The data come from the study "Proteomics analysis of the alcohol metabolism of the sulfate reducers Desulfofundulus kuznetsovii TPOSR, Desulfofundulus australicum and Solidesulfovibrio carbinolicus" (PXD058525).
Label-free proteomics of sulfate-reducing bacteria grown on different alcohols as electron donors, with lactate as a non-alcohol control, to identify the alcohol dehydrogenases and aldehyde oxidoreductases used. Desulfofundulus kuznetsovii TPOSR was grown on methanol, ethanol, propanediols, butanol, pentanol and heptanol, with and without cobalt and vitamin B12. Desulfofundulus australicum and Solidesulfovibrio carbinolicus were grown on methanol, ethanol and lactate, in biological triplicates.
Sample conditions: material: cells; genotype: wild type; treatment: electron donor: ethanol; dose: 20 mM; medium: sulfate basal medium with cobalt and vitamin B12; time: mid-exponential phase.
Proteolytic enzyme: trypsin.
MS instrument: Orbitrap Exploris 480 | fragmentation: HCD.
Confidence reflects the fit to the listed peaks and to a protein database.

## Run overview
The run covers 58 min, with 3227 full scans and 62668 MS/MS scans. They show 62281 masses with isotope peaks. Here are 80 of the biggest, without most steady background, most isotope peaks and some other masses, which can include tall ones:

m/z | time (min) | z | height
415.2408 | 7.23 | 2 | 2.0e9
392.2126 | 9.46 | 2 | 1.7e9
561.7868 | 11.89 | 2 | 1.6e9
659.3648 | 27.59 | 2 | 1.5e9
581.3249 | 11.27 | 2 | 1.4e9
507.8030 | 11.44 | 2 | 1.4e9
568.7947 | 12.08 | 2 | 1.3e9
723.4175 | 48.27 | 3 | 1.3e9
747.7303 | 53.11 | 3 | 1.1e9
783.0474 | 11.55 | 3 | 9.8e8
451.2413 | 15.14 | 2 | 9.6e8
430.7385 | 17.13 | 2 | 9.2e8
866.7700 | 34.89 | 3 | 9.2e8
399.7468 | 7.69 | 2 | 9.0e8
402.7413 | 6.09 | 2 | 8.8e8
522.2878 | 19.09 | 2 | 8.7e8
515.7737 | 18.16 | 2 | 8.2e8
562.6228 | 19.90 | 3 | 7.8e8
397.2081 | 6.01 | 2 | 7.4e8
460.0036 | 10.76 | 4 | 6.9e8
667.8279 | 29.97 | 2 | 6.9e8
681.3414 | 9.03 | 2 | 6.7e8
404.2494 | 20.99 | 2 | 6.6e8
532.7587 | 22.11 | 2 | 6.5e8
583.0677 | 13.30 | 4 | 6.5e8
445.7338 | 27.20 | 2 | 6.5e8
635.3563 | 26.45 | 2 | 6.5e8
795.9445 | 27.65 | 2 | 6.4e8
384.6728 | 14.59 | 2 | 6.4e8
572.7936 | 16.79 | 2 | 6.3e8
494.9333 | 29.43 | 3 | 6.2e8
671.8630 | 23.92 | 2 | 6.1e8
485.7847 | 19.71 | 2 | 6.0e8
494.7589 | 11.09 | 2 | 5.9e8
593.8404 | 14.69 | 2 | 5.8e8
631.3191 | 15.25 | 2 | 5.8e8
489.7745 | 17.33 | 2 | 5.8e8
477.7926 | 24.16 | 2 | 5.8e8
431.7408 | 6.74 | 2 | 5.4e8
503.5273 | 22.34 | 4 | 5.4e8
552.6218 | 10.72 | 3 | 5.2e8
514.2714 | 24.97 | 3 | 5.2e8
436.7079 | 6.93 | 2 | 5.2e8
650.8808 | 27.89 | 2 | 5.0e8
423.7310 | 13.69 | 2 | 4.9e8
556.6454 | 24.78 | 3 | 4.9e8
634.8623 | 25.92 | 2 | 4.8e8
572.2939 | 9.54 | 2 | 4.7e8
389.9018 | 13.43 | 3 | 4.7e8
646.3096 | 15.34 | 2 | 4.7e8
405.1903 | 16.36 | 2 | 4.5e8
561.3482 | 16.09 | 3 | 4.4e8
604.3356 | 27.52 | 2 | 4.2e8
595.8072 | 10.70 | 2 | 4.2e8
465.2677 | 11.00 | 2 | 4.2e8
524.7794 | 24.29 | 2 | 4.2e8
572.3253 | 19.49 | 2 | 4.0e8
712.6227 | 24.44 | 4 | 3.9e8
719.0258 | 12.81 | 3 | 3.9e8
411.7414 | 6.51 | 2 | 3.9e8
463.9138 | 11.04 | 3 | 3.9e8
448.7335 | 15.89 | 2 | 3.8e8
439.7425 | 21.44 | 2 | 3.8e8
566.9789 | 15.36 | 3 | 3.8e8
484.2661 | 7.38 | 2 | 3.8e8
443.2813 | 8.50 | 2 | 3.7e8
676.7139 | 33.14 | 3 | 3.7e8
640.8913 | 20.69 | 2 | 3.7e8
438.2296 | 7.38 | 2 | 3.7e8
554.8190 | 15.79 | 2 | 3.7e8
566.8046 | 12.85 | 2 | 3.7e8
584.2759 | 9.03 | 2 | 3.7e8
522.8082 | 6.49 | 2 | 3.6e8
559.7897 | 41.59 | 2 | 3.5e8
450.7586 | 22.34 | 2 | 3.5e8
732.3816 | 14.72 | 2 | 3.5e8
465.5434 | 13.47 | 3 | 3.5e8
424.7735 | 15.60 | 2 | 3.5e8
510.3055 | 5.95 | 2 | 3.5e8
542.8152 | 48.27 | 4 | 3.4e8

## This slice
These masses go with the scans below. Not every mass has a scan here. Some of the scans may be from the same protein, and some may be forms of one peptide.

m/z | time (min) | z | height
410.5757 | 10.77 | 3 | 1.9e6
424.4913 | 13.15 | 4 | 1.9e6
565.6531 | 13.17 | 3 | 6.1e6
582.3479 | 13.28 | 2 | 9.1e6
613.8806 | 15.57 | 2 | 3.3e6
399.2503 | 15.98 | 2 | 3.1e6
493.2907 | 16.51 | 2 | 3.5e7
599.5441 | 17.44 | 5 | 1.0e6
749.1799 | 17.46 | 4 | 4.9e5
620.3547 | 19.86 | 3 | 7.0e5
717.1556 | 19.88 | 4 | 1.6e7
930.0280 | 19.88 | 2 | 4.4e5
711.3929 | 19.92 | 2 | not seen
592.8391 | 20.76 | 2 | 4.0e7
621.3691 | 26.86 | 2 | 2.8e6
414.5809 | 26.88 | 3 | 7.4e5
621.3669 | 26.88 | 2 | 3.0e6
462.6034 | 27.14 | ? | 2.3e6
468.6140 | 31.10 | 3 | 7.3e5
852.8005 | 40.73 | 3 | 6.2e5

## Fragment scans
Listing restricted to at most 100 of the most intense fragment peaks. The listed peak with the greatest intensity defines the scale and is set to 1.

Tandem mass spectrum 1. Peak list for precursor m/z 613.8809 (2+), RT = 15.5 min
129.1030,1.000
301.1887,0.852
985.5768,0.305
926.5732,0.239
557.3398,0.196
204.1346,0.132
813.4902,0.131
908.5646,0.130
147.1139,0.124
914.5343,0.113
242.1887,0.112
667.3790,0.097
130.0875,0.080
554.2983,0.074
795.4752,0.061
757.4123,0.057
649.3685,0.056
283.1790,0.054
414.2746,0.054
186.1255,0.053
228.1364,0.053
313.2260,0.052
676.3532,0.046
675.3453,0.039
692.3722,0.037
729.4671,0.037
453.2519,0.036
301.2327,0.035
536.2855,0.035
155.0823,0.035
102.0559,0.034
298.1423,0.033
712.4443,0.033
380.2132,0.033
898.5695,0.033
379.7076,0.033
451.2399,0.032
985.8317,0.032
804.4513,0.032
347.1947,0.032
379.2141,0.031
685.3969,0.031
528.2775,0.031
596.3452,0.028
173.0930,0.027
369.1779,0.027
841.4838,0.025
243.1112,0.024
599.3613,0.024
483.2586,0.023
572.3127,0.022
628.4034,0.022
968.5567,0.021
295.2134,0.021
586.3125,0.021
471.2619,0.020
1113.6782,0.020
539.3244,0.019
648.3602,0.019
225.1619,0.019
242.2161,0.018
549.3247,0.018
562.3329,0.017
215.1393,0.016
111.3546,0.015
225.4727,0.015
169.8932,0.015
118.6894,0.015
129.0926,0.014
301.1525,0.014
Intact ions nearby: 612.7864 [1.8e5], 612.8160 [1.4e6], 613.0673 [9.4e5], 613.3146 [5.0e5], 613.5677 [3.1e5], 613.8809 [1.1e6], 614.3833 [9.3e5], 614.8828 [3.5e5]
Interpretation: LKAGQTLTIPGK
ID confidence: 0.99
Other possibilities: none
Protein: Peptidoglycan-binding protein (C3Y92_01595, A0A4P6HG23, Solidesulfovibrio carbinolicus)
Peaks accounted for: y1-H2O at 129.1030 | y1-NH3 at 130.0875 | y1 at 147.1139 | int. PG at 155.0823 | y2-H2O at 186.1255 | y2 at 204.1346 | int. TL at 215.1393 | b2-NH3 at 225.1619 | b2 at 242.1887 | y3-H2O at 283.1790 | b3-H2O at 295.2134 | y3 at 301.1887 | b3 at 313.2260 | y4 at 414.2746 | y11²⁺ at 557.3398 | b6 at 599.3613 | y6 at 628.4034 | b7 at 712.4443 | b8-H2O at 795.4752 | b8 at 813.4902 | b9-H2O at 908.5646 | y9 at 914.5343 | b9 at 926.5732 | y10-NH3 at 968.5567 | y10 at 985.5768 | y11 at 1113.6782

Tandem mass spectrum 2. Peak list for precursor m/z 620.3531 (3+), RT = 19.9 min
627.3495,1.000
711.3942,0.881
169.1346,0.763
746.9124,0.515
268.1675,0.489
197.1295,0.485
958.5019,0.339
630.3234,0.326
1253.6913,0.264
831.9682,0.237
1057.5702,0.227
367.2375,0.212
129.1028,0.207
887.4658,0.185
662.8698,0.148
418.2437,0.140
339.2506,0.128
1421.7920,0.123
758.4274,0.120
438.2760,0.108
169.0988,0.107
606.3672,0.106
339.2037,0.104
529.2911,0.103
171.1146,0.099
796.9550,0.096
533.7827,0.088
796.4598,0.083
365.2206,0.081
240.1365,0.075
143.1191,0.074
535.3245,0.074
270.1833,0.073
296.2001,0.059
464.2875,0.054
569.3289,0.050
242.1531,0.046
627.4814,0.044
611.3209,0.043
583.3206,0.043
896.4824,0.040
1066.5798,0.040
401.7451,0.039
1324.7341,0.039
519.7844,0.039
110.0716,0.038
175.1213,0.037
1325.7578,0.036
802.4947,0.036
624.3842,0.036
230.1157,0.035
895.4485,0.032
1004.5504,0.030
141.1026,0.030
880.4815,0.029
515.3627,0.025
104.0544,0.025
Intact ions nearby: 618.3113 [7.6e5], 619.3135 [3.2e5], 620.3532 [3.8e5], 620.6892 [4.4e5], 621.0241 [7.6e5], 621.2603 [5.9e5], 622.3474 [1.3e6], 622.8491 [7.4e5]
Interpretation: PVAVAPAPVVAEKPDATAR
ID confidence: 0.99
Other possibilities: none
Protein: Peptidoglycan-binding protein (C3Y92_01595, A0A4P6HG23, Solidesulfovibrio carbinolicus)
Peaks accounted for: int. AP-CO at 141.1026 | int. VA-CO at 143.1191 | int. AP at 169.0988 | a2 at 169.1346 | int. VA at 171.1146 | y1 at 175.1213 | b2 at 197.1295 | int. APA at 240.1365 | int. AVA at 242.1531 | b3 at 268.1675 | int. VAV at 270.1833 | int. PVV at 296.2001 | int. AVAP at 339.2037 | int. PAPV at 365.2206 | b4 at 367.2375 | y4 at 418.2437 | b5 at 438.2760 | int. PAPVV at 464.2875 | y10²⁺ at 529.2911 | b6 at 535.3245 | b7 at 606.3672 | y12²⁺ at 627.3495 | y6 at 630.3234 | y13²⁺ at 662.8698 | y14²⁺ at 711.3942 | y15²⁺ at 746.9124 | y7 at 758.4274 | y16²⁺ at 796.4598 | y16²⁺ 13C at 796.9550 | b9 at 802.4947 | y17²⁺ at 831.9682 | y8 at 887.4658 | y9 at 958.5019 | y10 at 1057.5702 | y12 at 1253.6913 | y13 at 1324.7341 | y14 at 1421.7920

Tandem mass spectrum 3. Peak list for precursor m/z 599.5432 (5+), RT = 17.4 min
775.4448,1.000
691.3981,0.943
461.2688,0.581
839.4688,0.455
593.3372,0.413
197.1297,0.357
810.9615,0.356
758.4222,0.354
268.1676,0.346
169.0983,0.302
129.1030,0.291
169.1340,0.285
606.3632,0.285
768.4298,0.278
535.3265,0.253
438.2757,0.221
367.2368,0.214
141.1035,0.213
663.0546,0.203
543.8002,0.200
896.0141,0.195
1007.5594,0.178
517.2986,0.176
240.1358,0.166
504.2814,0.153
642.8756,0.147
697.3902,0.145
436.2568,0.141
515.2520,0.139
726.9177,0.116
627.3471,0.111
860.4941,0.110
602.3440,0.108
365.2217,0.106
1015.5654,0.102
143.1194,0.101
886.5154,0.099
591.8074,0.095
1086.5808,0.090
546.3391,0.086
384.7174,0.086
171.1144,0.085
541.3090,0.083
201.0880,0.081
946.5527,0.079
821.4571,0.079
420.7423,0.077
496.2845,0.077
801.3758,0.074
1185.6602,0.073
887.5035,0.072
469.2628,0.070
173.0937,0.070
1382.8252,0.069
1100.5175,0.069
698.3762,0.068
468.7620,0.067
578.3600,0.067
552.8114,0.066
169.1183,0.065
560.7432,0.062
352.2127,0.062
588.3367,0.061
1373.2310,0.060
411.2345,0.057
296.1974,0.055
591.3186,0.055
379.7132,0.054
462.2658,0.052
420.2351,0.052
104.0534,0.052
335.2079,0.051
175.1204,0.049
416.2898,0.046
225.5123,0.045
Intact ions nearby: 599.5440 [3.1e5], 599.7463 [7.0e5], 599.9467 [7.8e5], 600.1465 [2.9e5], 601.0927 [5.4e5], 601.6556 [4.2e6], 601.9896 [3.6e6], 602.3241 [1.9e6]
Interpretation: AETKPAVAAPAPVAVAPAPVVAEKPDATARK
ID confidence: 0.99
Other possibilities: none
Protein: Peptidoglycan-binding protein (C3Y92_01595, A0A4P6HG23, Solidesulfovibrio carbinolicus)
Peaks accounted for: y1-H2O at 129.1030 | int. PA-CO at 141.1035 | int. AV-CO at 143.1194 | int. PA at 169.0983 | int. PV-CO at 169.1340 | int. AV at 171.1144 | a2 at 173.0937 | int. PV at 197.1297 | b2 at 201.0880 | int. AAP at 240.1358 | int. PAV at 268.1676 | int. PVV at 296.1974 | int. PAPV at 365.2217 | int. PVAV at 367.2368 | y7²⁺ at 379.7132 | b8²⁺ at 384.7174 | b9-H2O²⁺ at 411.2345 | b9²⁺ at 420.2351 | int. PAPVA at 436.2568 | int. PVAVA at 438.2757 | y13³⁺ at 461.2688 | b10²⁺ at 468.7620 | b10²⁺ 13C at 469.2628 | b11²⁺ at 504.2814 | y15³⁺ at 517.2986 | int. PAPVAV at 535.3265 | y10²⁺ at 543.8002 | y5 at 546.3391 | b12²⁺ at 552.8114 | y11²⁺ at 593.3372 | b13²⁺ at 602.3440 | y12²⁺ at 642.8756 | y20³⁺ at 663.0546 | y13²⁺ at 691.3981 | b7 at 697.3902 | y14²⁺ at 726.9177 | y7 at 758.4222 | b8 at 768.4298 | y15²⁺ at 775.4448 | y16²⁺ at 810.9615 | b9-H2O at 821.4571 | b9 at 839.4688 | y17²⁺ at 860.4941 | y8 at 886.5154 | y18-NH3²⁺ at 887.5035 | y18²⁺ at 896.0141 | b11 at 1007.5594 | y9 at 1015.5654 | y11 at 1185.6602

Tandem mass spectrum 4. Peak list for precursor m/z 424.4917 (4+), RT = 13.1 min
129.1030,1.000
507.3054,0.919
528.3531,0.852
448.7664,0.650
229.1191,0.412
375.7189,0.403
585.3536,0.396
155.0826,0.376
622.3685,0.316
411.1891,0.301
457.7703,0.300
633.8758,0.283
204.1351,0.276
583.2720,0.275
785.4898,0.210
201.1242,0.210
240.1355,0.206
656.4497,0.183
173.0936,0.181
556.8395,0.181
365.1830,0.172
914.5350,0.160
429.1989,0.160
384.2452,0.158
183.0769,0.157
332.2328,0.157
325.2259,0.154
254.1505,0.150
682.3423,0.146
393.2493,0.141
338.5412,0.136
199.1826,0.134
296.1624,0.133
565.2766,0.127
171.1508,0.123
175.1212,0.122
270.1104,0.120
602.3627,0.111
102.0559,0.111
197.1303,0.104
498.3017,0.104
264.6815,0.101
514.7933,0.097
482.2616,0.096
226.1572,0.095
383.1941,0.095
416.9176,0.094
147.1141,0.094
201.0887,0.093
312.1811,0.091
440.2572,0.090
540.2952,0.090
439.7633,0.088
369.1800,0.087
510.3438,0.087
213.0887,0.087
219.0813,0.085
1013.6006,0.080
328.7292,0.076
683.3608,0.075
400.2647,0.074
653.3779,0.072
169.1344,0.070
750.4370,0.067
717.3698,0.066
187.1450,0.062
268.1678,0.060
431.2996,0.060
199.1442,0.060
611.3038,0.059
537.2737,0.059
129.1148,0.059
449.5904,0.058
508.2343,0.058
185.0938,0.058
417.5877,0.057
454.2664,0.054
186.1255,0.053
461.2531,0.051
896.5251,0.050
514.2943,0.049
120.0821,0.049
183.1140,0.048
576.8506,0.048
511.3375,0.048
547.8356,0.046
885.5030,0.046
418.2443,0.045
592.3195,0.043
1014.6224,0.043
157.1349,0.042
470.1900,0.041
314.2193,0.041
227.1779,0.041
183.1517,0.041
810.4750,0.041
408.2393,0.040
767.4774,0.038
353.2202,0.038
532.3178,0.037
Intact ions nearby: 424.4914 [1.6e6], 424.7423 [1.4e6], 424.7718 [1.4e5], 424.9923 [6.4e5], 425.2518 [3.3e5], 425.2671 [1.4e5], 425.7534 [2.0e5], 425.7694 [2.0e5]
Interpretation: EALDPGVVEEKPVKGK
ID confidence: 0.99
Other possibilities: none
Protein: Peptidoglycan-binding protein (C3Y92_01595, A0A4P6HG23, Solidesulfovibrio carbinolicus)
Peaks accounted for: a1 at 102.0559 | y1-H2O at 129.1030 | y1 at 147.1141 | int. PG at 155.0826 | int. PV-CO at 169.1344 | int. VV-CO at 171.1508 | a2 at 173.0936 | b2-H2O at 183.0769 | int. DP-CO at 185.0938 | y2-H2O at 186.1255 | int. PV at 197.1303 | int. VV at 199.1442 | b2 at 201.0887 | int. LD-CO at 201.1242 | y2 at 204.1351 | int. DP at 213.0887 | int. KP at 226.1572 | int. LD at 229.1191 | int. PGV at 254.1505 | y5²⁺ at 264.6815 | int. DPG at 270.1104 | b3-H2O at 296.1624 | y3-H2O at 314.2193 | int. KPV at 325.2259 | y6²⁺ at 328.7292 | y3 at 332.2328 | y9³⁺ at 338.5412 | int. PGVV at 353.2202 | int. DPGV at 369.1800 | int. LDPG at 383.1941 | y7-H2O²⁺ at 384.2452 | y7²⁺ at 393.2493 | b4-H2O at 411.1891 | b4 at 429.1989 | y4 at 431.2996 | y8-H2O²⁺ at 448.7664 | int. EKPV at 454.2664 | y8²⁺ at 457.7703 | int. PGVVE at 482.2616 | y9-H2O²⁺ at 498.3017 | y9²⁺ at 507.3054 | b5-H2O at 508.2343 | y5 at 528.3531 | y10-H2O²⁺ at 547.8356 | y10²⁺ at 556.8395 | b6 at 583.2720 | y11²⁺ at 585.3536 | int. PGVVEE at 611.3038 | y12²⁺ at 633.8758 | y6 at 656.4497 | b7 at 682.3423 | y7-H2O at 767.4774 | y7 at 785.4898 | y8-H2O at 896.5251 | y8 at 914.5350 | y9 at 1013.6006

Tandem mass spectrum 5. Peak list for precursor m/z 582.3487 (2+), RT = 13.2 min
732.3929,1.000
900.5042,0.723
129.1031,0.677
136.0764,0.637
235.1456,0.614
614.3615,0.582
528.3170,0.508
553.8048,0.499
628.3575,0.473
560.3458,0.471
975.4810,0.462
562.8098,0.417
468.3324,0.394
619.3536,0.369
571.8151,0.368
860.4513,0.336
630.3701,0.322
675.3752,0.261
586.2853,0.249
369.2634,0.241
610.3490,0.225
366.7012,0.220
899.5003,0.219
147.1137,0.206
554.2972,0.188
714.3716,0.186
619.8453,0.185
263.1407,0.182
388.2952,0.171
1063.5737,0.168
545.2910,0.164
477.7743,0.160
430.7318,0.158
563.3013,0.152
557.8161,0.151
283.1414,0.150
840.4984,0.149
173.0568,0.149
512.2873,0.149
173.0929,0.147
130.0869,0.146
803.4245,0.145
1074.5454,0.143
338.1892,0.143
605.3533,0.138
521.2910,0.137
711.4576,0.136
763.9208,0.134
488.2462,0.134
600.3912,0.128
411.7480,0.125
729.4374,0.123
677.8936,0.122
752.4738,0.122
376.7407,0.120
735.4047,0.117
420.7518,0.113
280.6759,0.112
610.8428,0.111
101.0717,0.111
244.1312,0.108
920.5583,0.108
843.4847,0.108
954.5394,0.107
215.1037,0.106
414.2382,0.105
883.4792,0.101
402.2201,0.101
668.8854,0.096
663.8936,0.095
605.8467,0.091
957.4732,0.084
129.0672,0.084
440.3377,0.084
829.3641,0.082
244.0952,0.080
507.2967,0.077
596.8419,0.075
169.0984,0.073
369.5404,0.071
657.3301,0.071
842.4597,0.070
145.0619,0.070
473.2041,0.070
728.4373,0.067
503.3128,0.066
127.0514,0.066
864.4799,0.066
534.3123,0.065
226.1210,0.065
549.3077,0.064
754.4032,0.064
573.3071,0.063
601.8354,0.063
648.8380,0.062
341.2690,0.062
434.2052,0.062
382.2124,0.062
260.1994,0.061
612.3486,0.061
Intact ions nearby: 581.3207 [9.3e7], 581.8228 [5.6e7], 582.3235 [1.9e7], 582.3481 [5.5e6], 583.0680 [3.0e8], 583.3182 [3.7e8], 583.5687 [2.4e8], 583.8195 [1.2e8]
Interpretation: TAAPAPVAAVPAK
ID confidence: 0.90
Other possibilities: none
Protein: Peptidoglycan-binding protein (C3Y92_01595, A0A4P6HG23, Solidesulfovibrio carbinolicus)
Peaks accounted for: y1-H2O at 129.1031 | y1-NH3 at 130.0869 | y1 at 147.1137 | b2 at 173.0929 | b3-H2O at 226.1210 | b3 at 244.1312 | y8²⁺ at 376.7407 | y8 at 752.4738 | y10 at 920.5583
Probably co-isolated: VYGNVTPGQVK, 2+, precursor 581.32. Ions: b2 at 263.1407 | b4 at 434.2052 | y5 at 528.3170 | y7 at 728.4373 | y9 at 899.5003

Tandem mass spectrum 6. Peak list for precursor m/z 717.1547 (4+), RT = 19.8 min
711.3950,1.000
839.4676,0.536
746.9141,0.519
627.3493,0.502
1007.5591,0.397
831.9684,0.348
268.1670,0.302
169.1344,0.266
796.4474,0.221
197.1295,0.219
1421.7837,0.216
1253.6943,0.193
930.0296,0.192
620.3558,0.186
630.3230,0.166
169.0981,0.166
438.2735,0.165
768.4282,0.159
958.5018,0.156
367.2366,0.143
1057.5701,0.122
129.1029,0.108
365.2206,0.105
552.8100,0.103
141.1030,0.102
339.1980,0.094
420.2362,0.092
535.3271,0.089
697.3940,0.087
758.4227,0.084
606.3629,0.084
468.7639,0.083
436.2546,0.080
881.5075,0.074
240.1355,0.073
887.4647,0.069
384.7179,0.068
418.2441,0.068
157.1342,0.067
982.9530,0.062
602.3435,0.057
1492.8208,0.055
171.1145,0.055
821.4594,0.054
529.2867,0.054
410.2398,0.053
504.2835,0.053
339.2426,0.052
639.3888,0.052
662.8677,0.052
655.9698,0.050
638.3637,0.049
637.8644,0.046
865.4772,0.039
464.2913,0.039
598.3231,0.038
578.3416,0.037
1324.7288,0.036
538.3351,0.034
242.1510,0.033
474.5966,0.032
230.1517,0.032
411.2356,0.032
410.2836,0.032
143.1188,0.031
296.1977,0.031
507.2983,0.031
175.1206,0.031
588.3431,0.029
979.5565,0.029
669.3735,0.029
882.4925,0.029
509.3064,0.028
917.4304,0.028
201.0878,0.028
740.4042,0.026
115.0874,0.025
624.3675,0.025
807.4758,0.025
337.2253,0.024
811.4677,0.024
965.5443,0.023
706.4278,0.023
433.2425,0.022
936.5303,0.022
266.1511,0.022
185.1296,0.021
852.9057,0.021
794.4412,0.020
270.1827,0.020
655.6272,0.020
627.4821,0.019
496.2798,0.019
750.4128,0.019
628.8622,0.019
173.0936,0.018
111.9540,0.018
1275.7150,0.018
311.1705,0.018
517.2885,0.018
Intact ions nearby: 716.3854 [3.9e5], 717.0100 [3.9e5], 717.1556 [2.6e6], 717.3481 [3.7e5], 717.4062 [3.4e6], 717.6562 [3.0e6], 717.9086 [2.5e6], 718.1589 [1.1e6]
Compared with scan 3, this peptide measures about 128.09 Da lighter. Recurring here: that scan's b8²⁺, b9, b9²⁺, b10²⁺, b11, b11²⁺, b12²⁺ and b13²⁺. Moved by the same mass: scan 3's y5 to 418.2441 (y4 here), y7 to 630.3230 (y6 here), y8 to 758.4227 (y7 here), y9 to 887.4647 (y8 here), y11 to 1057.5701 (y10 here).
Interpretation: AETKPAVAAPAPVAVAPAPVVAEKPDATAR
ID confidence: 0.99
Other possibilities: none
Protein: Peptidoglycan-binding protein (C3Y92_01595, A0A4P6HG23, Solidesulfovibrio carbinolicus)
Peaks accounted for: int. PA-CO at 141.1030 | int. AV-CO at 143.1188 | int. PA at 169.0981 | int. PV-CO at 169.1344 | int. AV at 171.1145 | a2 at 173.0936 | y1 at 175.1206 | int. PV at 197.1295 | b2 at 201.0878 | int. TK at 230.1517 | int. AAP at 240.1355 | int. AVA at 242.1510 | int. PAP at 266.1511 | int. PAV at 268.1670 | int. VAV at 270.1827 | int. PVV at 296.1977 | int. AAPA at 311.1705 | int. PAPV at 365.2206 | int. PVAV at 367.2366 | b8²⁺ at 384.7179 | int. PAVAA at 410.2398 | b9-H2O²⁺ at 411.2356 | y4 at 418.2441 | b9²⁺ at 420.2362 | int. PAPVA at 436.2546 | int. PVAVA at 438.2735 | int. PAPVV at 464.2913 | b10²⁺ at 468.7639 | y14³⁺ at 474.5966 | int. PVVAE at 496.2798 | b11²⁺ at 504.2835 | int. PAVAAP at 507.2983 | y10²⁺ at 529.2867 | int. PAPVAV at 535.3271 | b12²⁺ at 552.8100 | b6 at 598.3231 | b13²⁺ at 602.3435 | y19³⁺ at 620.3558 | y12²⁺ at 627.3493 | b14-H2O²⁺ at 628.8622 | y6 at 630.3230 | b14²⁺ at 637.8644 | b14²⁺ 13C at 638.3637 | y13²⁺ at 662.8677 | b7 at 697.3940 | y14²⁺ at 711.3950 | y7-H2O at 740.4042 | y15²⁺ at 746.9141 | b8-H2O at 750.4128 | y7 at 758.4227 | b8 at 768.4282 | y16²⁺ at 796.4474 | a9 at 811.4677 | b9-H2O at 821.4594 | y17²⁺ at 831.9684 | b9 at 839.4676 | y18²⁺ at 881.5075 | y8 at 887.4647 | y19²⁺ at 930.0296 | y9 at 958.5018 | y20²⁺ at 965.5443 | a11 at 979.5565 | b11 at 1007.5591 | y10 at 1057.5701 | y12 at 1253.6943 | y13 at 1324.7288 | y14 at 1421.7837 | y15 at 1492.8208

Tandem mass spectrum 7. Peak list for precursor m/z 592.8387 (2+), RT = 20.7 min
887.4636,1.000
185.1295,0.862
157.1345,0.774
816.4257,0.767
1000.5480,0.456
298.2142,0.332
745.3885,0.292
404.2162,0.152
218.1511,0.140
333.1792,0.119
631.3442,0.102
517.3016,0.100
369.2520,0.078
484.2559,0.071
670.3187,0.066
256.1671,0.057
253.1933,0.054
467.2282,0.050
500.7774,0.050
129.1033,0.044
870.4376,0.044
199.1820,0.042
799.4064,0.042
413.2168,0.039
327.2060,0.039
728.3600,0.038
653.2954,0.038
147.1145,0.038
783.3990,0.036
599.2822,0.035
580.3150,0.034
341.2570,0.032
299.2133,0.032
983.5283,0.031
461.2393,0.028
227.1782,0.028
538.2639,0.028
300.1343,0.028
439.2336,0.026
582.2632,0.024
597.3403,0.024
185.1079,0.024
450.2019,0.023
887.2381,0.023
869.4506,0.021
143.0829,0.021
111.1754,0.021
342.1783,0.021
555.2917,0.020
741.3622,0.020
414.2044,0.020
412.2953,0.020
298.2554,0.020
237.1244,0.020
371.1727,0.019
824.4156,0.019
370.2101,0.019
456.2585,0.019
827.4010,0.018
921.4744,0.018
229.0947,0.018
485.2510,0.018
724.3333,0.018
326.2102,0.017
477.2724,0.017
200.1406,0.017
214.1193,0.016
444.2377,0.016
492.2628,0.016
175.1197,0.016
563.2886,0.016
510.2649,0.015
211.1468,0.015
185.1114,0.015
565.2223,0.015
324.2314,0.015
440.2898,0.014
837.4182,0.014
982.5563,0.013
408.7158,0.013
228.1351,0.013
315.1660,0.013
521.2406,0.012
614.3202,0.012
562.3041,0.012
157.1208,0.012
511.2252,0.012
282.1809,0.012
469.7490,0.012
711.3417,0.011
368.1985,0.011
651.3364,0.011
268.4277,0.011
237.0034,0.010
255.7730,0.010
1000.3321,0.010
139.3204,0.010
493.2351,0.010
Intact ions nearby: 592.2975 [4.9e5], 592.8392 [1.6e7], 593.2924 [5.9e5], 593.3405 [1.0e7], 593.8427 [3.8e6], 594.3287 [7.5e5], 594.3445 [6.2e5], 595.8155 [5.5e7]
Interpretation: ALLAANNLADAK
ID confidence: 0.99
Other possibilities: none
Protein: Peptidoglycan-binding protein (C3Y92_01595, A0A4P6HG23, Solidesulfovibrio carbinolicus)
Peaks accounted for: y1-H2O at 129.1033 | int. AA at 143.0829 | y1 at 147.1145 | a2 at 157.1345 | b2 at 185.1295 | int. LL-CO at 199.1820 | y2-H2O at 200.1406 | y2 at 218.1511 | int. LL at 227.1782 | int. NL at 228.1351 | int. NN at 229.0947 | int. LAA at 256.1671 | b3 at 298.2142 | int. ANN at 300.1343 | y3-H2O at 315.1660 | y3 at 333.1792 | a4 at 341.2570 | int. NNL at 342.1783 | b4 at 369.2520 | int. LAAN at 370.2101 | int. AANN at 371.1727 | y4 at 404.2162 | y8²⁺ at 408.7158 | a5 at 412.2953 | int. ANNL at 413.2168 | b5 at 440.2898 | y9²⁺ at 444.2377 | y10-NH3²⁺ at 492.2628 | y10²⁺ at 500.7774 | y5 at 517.3016 | y6-NH3 at 614.3202 | y6 at 631.3442 | y7-NH3 at 728.3600 | y7 at 745.3885 | y8-NH3 at 799.4064 | y8 at 816.4257 | y9-H2O at 869.4506 | y9-NH3 at 870.4376 | y9 at 887.4636 | y10-NH3 at 983.5283 | y10 at 1000.5480

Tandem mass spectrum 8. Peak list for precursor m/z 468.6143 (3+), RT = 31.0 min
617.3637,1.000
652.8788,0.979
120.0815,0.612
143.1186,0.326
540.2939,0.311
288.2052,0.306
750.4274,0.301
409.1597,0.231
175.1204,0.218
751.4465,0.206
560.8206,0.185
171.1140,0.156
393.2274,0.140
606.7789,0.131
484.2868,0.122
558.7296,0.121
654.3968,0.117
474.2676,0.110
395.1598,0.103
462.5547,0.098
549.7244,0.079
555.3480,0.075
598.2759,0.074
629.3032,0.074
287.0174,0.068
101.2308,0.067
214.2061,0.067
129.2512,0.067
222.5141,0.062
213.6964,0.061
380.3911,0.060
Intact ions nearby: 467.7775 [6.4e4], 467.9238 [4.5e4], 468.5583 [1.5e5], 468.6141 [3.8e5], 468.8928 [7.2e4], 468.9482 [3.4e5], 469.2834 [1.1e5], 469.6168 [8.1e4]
Interpretation: VALVRDPLFFAR
ID confidence: 0.99
Other possibilities: none
Protein: 3-dehydroquinate synthase (aroB, A0A4P6HLM8, Solidesulfovibrio carbinolicus)
Peaks accounted for: immonium F at 120.0815 | a2 at 143.1186 | b2 at 171.1140 | y1 at 175.1204 | y3 at 393.2274 | y4 at 540.2939 | y9²⁺ at 560.8206 | y10²⁺ at 617.3637 | y11²⁺ at 652.8788 | b6 at 654.3968 | y6 at 750.4274 | b7 at 751.4465

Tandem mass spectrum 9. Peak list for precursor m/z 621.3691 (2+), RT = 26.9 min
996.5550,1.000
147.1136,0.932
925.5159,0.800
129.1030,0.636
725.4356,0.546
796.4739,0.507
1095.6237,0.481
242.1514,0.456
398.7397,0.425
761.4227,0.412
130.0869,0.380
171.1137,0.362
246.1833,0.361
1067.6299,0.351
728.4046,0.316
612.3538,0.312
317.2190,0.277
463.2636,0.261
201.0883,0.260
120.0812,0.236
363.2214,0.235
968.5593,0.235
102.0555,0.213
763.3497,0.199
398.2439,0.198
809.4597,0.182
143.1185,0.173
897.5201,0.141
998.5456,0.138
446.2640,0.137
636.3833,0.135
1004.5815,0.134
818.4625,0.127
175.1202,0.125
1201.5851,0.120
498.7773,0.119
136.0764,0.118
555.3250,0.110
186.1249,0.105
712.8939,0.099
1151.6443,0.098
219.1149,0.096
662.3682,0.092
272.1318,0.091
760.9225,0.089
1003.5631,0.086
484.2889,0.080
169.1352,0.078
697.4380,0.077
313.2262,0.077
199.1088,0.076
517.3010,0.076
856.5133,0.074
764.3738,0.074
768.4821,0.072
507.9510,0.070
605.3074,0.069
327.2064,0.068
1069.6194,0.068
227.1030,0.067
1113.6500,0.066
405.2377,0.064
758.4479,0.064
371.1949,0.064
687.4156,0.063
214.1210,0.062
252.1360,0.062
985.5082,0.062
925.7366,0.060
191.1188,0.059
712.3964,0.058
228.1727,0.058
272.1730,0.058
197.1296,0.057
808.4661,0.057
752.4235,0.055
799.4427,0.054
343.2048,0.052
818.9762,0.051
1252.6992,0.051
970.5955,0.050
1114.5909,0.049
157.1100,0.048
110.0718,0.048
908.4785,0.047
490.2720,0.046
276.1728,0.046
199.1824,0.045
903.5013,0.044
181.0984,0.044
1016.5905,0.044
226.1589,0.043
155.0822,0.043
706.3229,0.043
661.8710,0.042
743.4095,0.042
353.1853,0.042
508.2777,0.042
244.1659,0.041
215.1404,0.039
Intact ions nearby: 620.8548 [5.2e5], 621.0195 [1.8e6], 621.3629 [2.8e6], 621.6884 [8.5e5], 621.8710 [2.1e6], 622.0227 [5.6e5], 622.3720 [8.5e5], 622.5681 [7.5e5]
Interpretation: RDVLAGLAEAVK
ID confidence: 0.99
Other possibilities: none
Protein: 3-dehydroquinate synthase (aroB, A0A4P6HLM8, Solidesulfovibrio carbinolicus)
Peaks accounted for: immonium E at 102.0555 | y1-H2O at 129.1030 | y1-NH3 at 130.0869 | int. GL-CO at 143.1185 | y1 at 147.1136 | int. GL at 171.1137 | int. AE at 201.0883 | y2-H2O at 228.1727 | int. LAG at 242.1514 | y2 at 246.1833 | y3 at 317.2190 | b7²⁺ at 363.2214 | int. GLAE at 371.1949 | b8²⁺ at 398.7397 | y4 at 446.2640 | b9²⁺ at 463.2636 | b4 at 484.2889 | b10-NH3²⁺ at 490.2720 | b10²⁺ at 498.7773 | y5 at 517.3010 | b5 at 555.3250 | b6 at 612.3538 | y7 at 687.4156 | a7 at 697.4380 | b7 at 725.4356 | y8 at 758.4479 | a8 at 768.4821 | b8 at 796.4739 | a9 at 897.5201 | b9 at 925.5159 | a10 at 968.5593 | y10 at 970.5955 | b10 at 996.5550 | a11 at 1067.6299 | b11 at 1095.6237

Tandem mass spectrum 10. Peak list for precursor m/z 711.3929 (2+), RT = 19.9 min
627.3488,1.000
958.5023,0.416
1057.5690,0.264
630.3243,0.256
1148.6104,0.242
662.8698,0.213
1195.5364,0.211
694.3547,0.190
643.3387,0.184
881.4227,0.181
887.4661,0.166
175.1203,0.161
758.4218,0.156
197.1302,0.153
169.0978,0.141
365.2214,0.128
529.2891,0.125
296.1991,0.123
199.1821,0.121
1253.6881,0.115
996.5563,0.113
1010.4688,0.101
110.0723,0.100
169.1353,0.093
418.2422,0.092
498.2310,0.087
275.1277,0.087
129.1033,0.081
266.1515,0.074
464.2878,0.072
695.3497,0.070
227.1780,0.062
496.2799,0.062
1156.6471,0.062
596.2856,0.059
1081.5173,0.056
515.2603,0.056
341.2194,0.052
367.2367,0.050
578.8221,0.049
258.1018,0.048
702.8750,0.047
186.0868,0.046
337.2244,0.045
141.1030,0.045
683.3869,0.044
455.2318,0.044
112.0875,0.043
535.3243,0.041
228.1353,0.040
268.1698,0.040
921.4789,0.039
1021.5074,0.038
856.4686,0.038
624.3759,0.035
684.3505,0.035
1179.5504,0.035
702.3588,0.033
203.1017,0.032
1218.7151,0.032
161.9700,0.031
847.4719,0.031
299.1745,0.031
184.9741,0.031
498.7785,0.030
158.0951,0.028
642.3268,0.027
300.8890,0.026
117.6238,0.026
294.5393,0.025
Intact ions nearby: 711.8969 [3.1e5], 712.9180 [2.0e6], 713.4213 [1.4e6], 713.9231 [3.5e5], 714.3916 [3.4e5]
Compared with scan 2, the neutral mass is about 437.27 Da lighter. The peaks in common include scan 2's y7, y8, y9, y10, y10²⁺, y12, y12²⁺ and y13²⁺. Moved by the same mass: that scan's b7 to 169.0978 (b2 here), b9 to 365.2214 (b4 here).
Interpretation: PAPVVAEKPDATAR
ID confidence: 0.99
Other possibilities: none
Protein: Peptidoglycan-binding protein (C3Y92_01595, A0A4P6HG23, Solidesulfovibrio carbinolicus)
Peaks accounted for: immonium R-NH3 at 112.0875 | a2 at 141.1030 | y1-NH3 at 158.0951 | b2 at 169.0978 | int. PV-CO at 169.1353 | y1 at 175.1203 | int. PV at 197.1302 | b3 at 266.1515 | int. PVV at 296.1991 | a4 at 337.2244 | b4 at 365.2214 | int. APVV at 367.2367 | y4 at 418.2422 | b5 at 464.2878 | int. PVVAE at 496.2799 | y5-H2O at 515.2603 | y10²⁺ at 529.2891 | b6 at 535.3243 | y11²⁺ at 578.8221 | int. PVVAEK at 624.3759 | y12²⁺ at 627.3488 | y6 at 630.3243 | y13²⁺ at 662.8698 | precursor-NH3²⁺ at 702.8750 | y7 at 758.4218 | y8 at 887.4661 | y9 at 958.5023 | y10 at 1057.5690 | y11 at 1156.6471 | y12 at 1253.6881

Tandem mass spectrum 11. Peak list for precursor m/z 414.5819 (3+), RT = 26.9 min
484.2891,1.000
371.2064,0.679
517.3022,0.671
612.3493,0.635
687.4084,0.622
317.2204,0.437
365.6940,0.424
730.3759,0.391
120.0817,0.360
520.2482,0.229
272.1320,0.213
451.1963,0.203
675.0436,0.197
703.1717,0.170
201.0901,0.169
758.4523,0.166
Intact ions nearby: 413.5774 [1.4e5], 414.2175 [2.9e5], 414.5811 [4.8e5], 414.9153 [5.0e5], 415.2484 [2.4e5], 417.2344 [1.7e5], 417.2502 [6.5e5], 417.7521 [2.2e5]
Same neutral mass as scan 9, at another charge and at about the same time. Shared peaks include scan 9's b4, b6, y3, y5, y7 and y8.
Interpretation: RDVLAGLAEAVK
ID confidence: 0.99
Other possibilities: none
Protein: 3-dehydroquinate synthase (aroB, A0A4P6HLM8, Solidesulfovibrio carbinolicus)
Peaks accounted for: int. AE at 201.0901 | y3 at 317.2204 | b3 at 371.2064 | b4 at 484.2891 | y5 at 517.3022 | b6 at 612.3493 | y7 at 687.4084 | y8 at 758.4523

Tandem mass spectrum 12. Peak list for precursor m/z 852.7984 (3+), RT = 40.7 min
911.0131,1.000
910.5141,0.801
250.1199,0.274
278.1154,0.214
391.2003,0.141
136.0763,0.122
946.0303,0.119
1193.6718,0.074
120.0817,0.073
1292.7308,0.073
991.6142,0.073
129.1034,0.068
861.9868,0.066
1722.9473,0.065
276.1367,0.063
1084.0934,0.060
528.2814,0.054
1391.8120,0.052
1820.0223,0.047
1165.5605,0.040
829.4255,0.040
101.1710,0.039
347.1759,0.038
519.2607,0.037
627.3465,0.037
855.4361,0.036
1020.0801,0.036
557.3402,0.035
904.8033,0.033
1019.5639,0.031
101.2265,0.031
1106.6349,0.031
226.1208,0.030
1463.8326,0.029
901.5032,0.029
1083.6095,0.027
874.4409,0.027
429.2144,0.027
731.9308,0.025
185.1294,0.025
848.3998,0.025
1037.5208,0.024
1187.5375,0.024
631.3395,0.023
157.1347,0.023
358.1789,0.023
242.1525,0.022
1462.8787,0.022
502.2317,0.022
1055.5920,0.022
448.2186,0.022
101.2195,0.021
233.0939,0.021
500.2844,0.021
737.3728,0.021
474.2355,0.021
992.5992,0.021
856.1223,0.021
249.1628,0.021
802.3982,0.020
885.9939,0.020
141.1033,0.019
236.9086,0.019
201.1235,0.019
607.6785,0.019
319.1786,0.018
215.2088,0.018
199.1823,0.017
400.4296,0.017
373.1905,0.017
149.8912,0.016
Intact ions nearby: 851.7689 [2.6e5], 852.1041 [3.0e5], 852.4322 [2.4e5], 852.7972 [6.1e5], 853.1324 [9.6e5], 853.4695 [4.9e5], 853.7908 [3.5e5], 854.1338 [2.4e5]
Interpretation: NYIGAFAPPYAVVSDHALLATLPR
ID confidence: 0.99
Other possibilities: none
Protein: 3-dehydroquinate synthase (aroB, A0A4P6HLM8, Solidesulfovibrio carbinolicus)
Peaks accounted for: immonium F at 120.0817 | immonium Y at 136.0763 | int. AL-CO at 157.1347 | int. AL at 185.1294 | int. IGA at 242.1525 | a2 at 250.1199 | int. GAF at 276.1367 | b2 at 278.1154 | int. GAFA at 347.1759 | int. PPY at 358.1789 | b3-H2O at 373.1905 | b3 at 391.2003 | int. APPY at 429.2144 | b4 at 448.2186 | b5-NH3 at 502.2317 | b5 at 519.2607 | int. PPYAV at 528.2814 | y5 at 557.3402 | y14²⁺ at 731.9308 | b7 at 737.3728 | y16²⁺ at 861.9868 | y17-H2O²⁺ at 901.5032 | y17²⁺ at 910.5141 | y17²⁺ 13C at 911.0131 | y18²⁺ at 946.0303 | y9 at 991.6142 | y19²⁺ at 1019.5639 | y21²⁺ at 1083.6095 | y10 at 1106.6349 | b11 at 1165.5605 | y11 at 1193.6718 | y12 at 1292.7308 | y13 at 1391.8120 | y16 at 1722.9473 | y17 at 1820.0223

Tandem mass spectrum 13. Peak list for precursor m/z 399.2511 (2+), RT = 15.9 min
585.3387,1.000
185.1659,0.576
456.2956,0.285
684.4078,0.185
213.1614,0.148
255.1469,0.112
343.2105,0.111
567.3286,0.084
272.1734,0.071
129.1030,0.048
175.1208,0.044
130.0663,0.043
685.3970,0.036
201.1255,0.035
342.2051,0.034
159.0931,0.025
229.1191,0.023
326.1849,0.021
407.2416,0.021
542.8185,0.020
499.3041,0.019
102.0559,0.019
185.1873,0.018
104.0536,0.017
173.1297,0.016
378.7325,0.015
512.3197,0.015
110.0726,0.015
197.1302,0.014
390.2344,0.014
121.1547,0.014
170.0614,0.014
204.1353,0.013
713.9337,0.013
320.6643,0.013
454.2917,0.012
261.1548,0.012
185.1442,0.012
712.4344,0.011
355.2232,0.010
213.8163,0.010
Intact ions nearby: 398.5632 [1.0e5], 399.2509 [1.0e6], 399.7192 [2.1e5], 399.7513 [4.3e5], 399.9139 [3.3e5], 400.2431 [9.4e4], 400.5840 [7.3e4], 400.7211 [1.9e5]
Interpretation: LVELAPR
ID confidence: 0.99
Other possibilities: none
Protein: 3-dehydroquinate synthase (aroB, A0A4P6HLM8, Solidesulfovibrio carbinolicus)
Peaks accounted for: immonium E at 102.0559 | y1 at 175.1208 | a2 at 185.1659 | int. VE-CO at 201.1255 | b2 at 213.1614 | int. VE at 229.1191 | y2-NH3 at 255.1469 | y2 at 272.1734 | y3-NH3 at 326.1849 | b3 at 342.2051 | y3 at 343.2105 | y4 at 456.2956 | y5-H2O at 567.3286 | y5 at 585.3387 | y6 at 684.4078

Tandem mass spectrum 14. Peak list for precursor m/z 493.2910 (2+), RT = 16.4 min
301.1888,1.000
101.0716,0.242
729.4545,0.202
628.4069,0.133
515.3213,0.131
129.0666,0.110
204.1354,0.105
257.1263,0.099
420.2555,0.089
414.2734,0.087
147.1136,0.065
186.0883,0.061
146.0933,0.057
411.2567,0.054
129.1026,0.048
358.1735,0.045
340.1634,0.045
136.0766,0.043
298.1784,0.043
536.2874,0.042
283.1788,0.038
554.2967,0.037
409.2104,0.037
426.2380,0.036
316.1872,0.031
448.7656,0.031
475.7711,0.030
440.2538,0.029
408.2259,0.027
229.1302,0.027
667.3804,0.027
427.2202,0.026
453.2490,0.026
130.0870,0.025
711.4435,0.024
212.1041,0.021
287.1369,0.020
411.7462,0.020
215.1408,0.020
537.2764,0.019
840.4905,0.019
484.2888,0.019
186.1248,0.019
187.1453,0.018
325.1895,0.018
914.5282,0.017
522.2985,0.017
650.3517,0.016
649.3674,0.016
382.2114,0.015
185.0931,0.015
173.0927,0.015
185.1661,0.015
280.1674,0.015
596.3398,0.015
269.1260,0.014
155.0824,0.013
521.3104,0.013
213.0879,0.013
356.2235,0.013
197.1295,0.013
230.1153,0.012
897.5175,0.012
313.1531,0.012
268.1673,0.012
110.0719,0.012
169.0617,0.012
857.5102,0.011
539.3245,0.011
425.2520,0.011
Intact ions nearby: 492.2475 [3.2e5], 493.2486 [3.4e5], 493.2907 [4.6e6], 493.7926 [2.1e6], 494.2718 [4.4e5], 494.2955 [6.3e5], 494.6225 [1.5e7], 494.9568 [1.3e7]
Against scan 1, this peptide measures about 241.18 Da lighter. The peaks in common include that scan's y1, y2, y3, y4, y6 and y9. Shifted by that mass: that scan's b6 to 358.1735 (b4 here).
Interpretation: AGQTLTIPGK
ID confidence: 0.99
Other possibilities: none
Protein: Peptidoglycan-binding protein (C3Y92_01595, A0A4P6HG23, Solidesulfovibrio carbinolicus)
Peaks accounted for: a2 at 101.0716 | b2 at 129.0666 | y1-H2O at 129.1026 | y1-NH3 at 130.0870 | y1 at 147.1136 | int. PG at 155.0824 | int. GQ at 186.0883 | y2-H2O at 186.1248 | int. TL-CO at 187.1453 | int. TL-H2O at 197.1295 | y2 at 204.1354 | int. QT-H2O at 212.1041 | int. TL at 215.1408 | a3 at 229.1302 | int. QT at 230.1153 | b3 at 257.1263 | int. IPG at 268.1673 | int. GQT-H2O at 269.1260 | y3-H2O at 283.1788 | int. GQT at 287.1369 | int. TLT-H2O at 298.1784 | y3 at 301.1888 | int. TLT at 316.1872 | b4-H2O at 340.1634 | y7-H2O²⁺ at 356.2235 | b4 at 358.1735 | y4 at 414.2734 | y8-H2O²⁺ at 420.2555 | y9-H2O²⁺ at 448.7656 | b5-H2O at 453.2490 | precursor-H2O²⁺ at 484.2888 | y5 at 515.3213 | b6-H2O at 554.2967 | y6 at 628.4069 | b7-H2O at 667.3804 | y7-H2O at 711.4435 | y7 at 729.4545 | y8-NH3 at 840.4905 | y8 at 857.5102 | y9-NH3 at 897.5175 | y9 at 914.5282

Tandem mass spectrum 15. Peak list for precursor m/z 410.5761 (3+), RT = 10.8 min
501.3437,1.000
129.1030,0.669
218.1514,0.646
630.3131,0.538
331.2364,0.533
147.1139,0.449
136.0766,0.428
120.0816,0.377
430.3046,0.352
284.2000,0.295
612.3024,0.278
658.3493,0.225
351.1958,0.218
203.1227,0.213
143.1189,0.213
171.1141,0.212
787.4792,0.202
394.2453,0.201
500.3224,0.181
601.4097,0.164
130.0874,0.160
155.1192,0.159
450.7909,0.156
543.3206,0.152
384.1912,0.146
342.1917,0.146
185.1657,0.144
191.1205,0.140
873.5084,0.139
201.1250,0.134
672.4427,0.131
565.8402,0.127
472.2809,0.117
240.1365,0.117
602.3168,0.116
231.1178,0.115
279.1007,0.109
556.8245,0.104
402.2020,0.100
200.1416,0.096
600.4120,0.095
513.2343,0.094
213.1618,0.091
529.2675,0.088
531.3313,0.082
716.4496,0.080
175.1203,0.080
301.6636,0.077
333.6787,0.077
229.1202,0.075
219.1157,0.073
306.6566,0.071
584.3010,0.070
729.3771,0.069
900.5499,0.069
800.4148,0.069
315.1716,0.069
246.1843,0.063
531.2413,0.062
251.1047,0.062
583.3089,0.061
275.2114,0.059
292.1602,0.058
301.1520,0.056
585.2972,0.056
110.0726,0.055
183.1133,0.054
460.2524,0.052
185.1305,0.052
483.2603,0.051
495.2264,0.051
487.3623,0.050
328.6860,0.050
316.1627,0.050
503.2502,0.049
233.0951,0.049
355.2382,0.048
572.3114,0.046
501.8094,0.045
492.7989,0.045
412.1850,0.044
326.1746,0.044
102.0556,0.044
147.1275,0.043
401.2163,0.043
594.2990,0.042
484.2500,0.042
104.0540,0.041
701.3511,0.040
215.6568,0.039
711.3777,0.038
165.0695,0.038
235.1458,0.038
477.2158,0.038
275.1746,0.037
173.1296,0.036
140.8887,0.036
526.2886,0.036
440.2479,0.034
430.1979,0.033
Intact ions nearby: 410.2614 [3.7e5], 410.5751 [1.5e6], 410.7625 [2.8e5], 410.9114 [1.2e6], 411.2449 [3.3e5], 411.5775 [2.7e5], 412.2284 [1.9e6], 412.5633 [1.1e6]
Interpretation: VEKGDTVAVIAK
ID confidence: 0.99
Other possibilities: none
Protein: Peptidoglycan-binding protein (C3Y92_01595, A0A4P6HG23, Solidesulfovibrio carbinolicus)
Peaks accounted for: immonium E at 102.0556 | y1-H2O at 129.1030 | y1-NH3 at 130.0874 | y1 at 147.1139 | y2-H2O at 200.1416 | a2 at 201.1250 | y4²⁺ at 215.6568 | y2 at 218.1514 | b2 at 229.1202 | int. AVI at 284.2000 | int. KGD at 301.1520 | b6-H2O²⁺ at 306.6566 | y3 at 331.2364 | int. AVIA at 355.2382 | int. KGDT at 402.2020 | int. EKGD at 430.1979 | y4 at 430.3046 | y10-NH3²⁺ at 492.7989 | y5 at 501.3437 | b5 at 529.2675 | y11-H2O²⁺ at 556.8245 | y6 at 600.4120 | a6 at 602.3168 | b6-H2O at 612.3024 | b6 at 630.3131 | b7-H2O at 711.3777 | b7 at 729.3771 | b8 at 800.4148 | y9 at 873.5084

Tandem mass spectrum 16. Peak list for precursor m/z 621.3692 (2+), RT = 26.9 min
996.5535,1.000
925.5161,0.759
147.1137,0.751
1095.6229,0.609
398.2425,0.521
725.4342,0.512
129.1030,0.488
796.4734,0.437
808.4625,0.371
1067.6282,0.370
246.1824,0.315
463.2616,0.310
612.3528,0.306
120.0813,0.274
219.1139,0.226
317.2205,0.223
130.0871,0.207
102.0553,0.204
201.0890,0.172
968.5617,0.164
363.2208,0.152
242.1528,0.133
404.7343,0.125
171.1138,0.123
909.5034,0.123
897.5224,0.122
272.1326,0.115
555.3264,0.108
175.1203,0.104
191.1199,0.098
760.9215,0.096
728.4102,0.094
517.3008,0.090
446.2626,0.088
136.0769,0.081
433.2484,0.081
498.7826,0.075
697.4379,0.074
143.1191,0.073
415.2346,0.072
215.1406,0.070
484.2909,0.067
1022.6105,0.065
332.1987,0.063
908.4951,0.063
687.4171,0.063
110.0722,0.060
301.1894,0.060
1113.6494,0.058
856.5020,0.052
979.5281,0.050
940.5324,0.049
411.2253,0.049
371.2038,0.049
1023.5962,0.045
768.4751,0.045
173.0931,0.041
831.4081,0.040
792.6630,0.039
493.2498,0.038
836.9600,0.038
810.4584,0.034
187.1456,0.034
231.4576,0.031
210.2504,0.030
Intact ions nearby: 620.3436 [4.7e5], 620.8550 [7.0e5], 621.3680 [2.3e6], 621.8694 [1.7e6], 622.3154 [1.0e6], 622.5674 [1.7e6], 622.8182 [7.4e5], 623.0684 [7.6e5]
The same neutral mass as scan 11, in a different charge state and at about the same time. Shared peaks include scan 11's b3, b4, b6, y3 and y5.
Interpretation: RDVLAGLAEAVK
ID confidence: 0.99
Other possibilities: none
Protein: 3-dehydroquinate synthase (aroB, A0A4P6HLM8, Solidesulfovibrio carbinolicus)
Peaks accounted for: immonium E at 102.0553 | y1-H2O at 129.1030 | y1-NH3 at 130.0871 | int. GL-CO at 143.1191 | y1 at 147.1137 | int. GL at 171.1138 | int. AE-CO at 173.0931 | int. AE at 201.0890 | int. LAG at 242.1528 | y2 at 246.1824 | y3 at 317.2205 | b7²⁺ at 363.2208 | b3 at 371.2038 | y4 at 446.2626 | b9²⁺ at 463.2616 | b4 at 484.2909 | b10²⁺ at 498.7826 | y5 at 517.3008 | b5 at 555.3264 | b6 at 612.3528 | a7 at 697.4379 | b7 at 725.4342 | a8 at 768.4751 | b8 at 796.4734 | a9 at 897.5224 | b9-NH3 at 908.4951 | b9 at 925.5161 | a10 at 968.5617 | b10-NH3 at 979.5281 | b10 at 996.5535 | a11 at 1067.6282 | b11 at 1095.6229
Probably co-isolated: FALTPAELPPGK, 2+, precursor 620.85. Ions: b2 at 219.1139 | y3 at 301.1894 | b3 at 332.1987 | y4 at 398.2425 | b4 at 433.2484 | y8 at 808.4625 | y9 at 909.5034

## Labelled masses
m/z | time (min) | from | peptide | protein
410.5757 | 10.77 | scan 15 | VEKGDTVAVIAK | Peptidoglycan-binding protein (A0A4P6HG23)
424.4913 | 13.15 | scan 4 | EALDPGVVEEKPVKGK | Peptidoglycan-binding protein (A0A4P6HG23)
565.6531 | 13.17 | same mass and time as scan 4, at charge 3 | EALDPGVVEEKPVKGK | Peptidoglycan-binding protein (A0A4P6HG23)
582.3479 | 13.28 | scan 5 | TAAPAPVAAVPAK | Peptidoglycan-binding protein (A0A4P6HG23)
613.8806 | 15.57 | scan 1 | LKAGQTLTIPGK | Peptidoglycan-binding protein (A0A4P6HG23)
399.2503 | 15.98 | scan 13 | LVELAPR | aroB
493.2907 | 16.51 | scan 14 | AGQTLTIPGK | Peptidoglycan-binding protein (A0A4P6HG23)
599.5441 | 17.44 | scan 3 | AETKPAVAAPAPVAVAPAPVVAEKPDATARK | Peptidoglycan-binding protein (A0A4P6HG23)
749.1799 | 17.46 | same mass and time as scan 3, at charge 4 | AETKPAVAAPAPVAVAPAPVVAEKPDATARK | Peptidoglycan-binding protein (A0A4P6HG23)
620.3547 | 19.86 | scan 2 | PVAVAPAPVVAEKPDATAR | Peptidoglycan-binding protein (A0A4P6HG23)
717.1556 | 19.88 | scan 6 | AETKPAVAAPAPVAVAPAPVVAEKPDATAR | Peptidoglycan-binding protein (A0A4P6HG23)
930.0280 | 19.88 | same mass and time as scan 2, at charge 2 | PVAVAPAPVVAEKPDATAR | Peptidoglycan-binding protein (A0A4P6HG23)
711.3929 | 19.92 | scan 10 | PAPVVAEKPDATAR | Peptidoglycan-binding protein (A0A4P6HG23)
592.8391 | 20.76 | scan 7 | ALLAANNLADAK | Peptidoglycan-binding protein (A0A4P6HG23)
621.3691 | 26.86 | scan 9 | RDVLAGLAEAVK | aroB
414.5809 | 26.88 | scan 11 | RDVLAGLAEAVK | aroB
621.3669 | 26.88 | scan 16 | RDVLAGLAEAVK | aroB
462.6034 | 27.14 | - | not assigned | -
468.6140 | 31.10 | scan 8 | VALVRDPLFFAR | aroB
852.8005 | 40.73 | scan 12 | NYIGAFAPPYAVVSDHALLATLPR | aroB

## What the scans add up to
- Scans 1, 2, 3, 4, 5, 6, 7, 10, 14 and 15: 10 peptides of Peptidoglycan-binding protein (C3Y92_01595, A0A4P6HG23, Solidesulfovibrio carbinolicus). These scans cover residues 49-60, 68-79, 81-136 and 141-156 of its 306 residues.
- Scans 8, 9, 11, 12, 13 and 16: 4 peptides of 3-dehydroquinate synthase (aroB, A0A4P6HLM8, Solidesulfovibrio carbinolicus). These scans cover residues 168-222 of its 379 residues.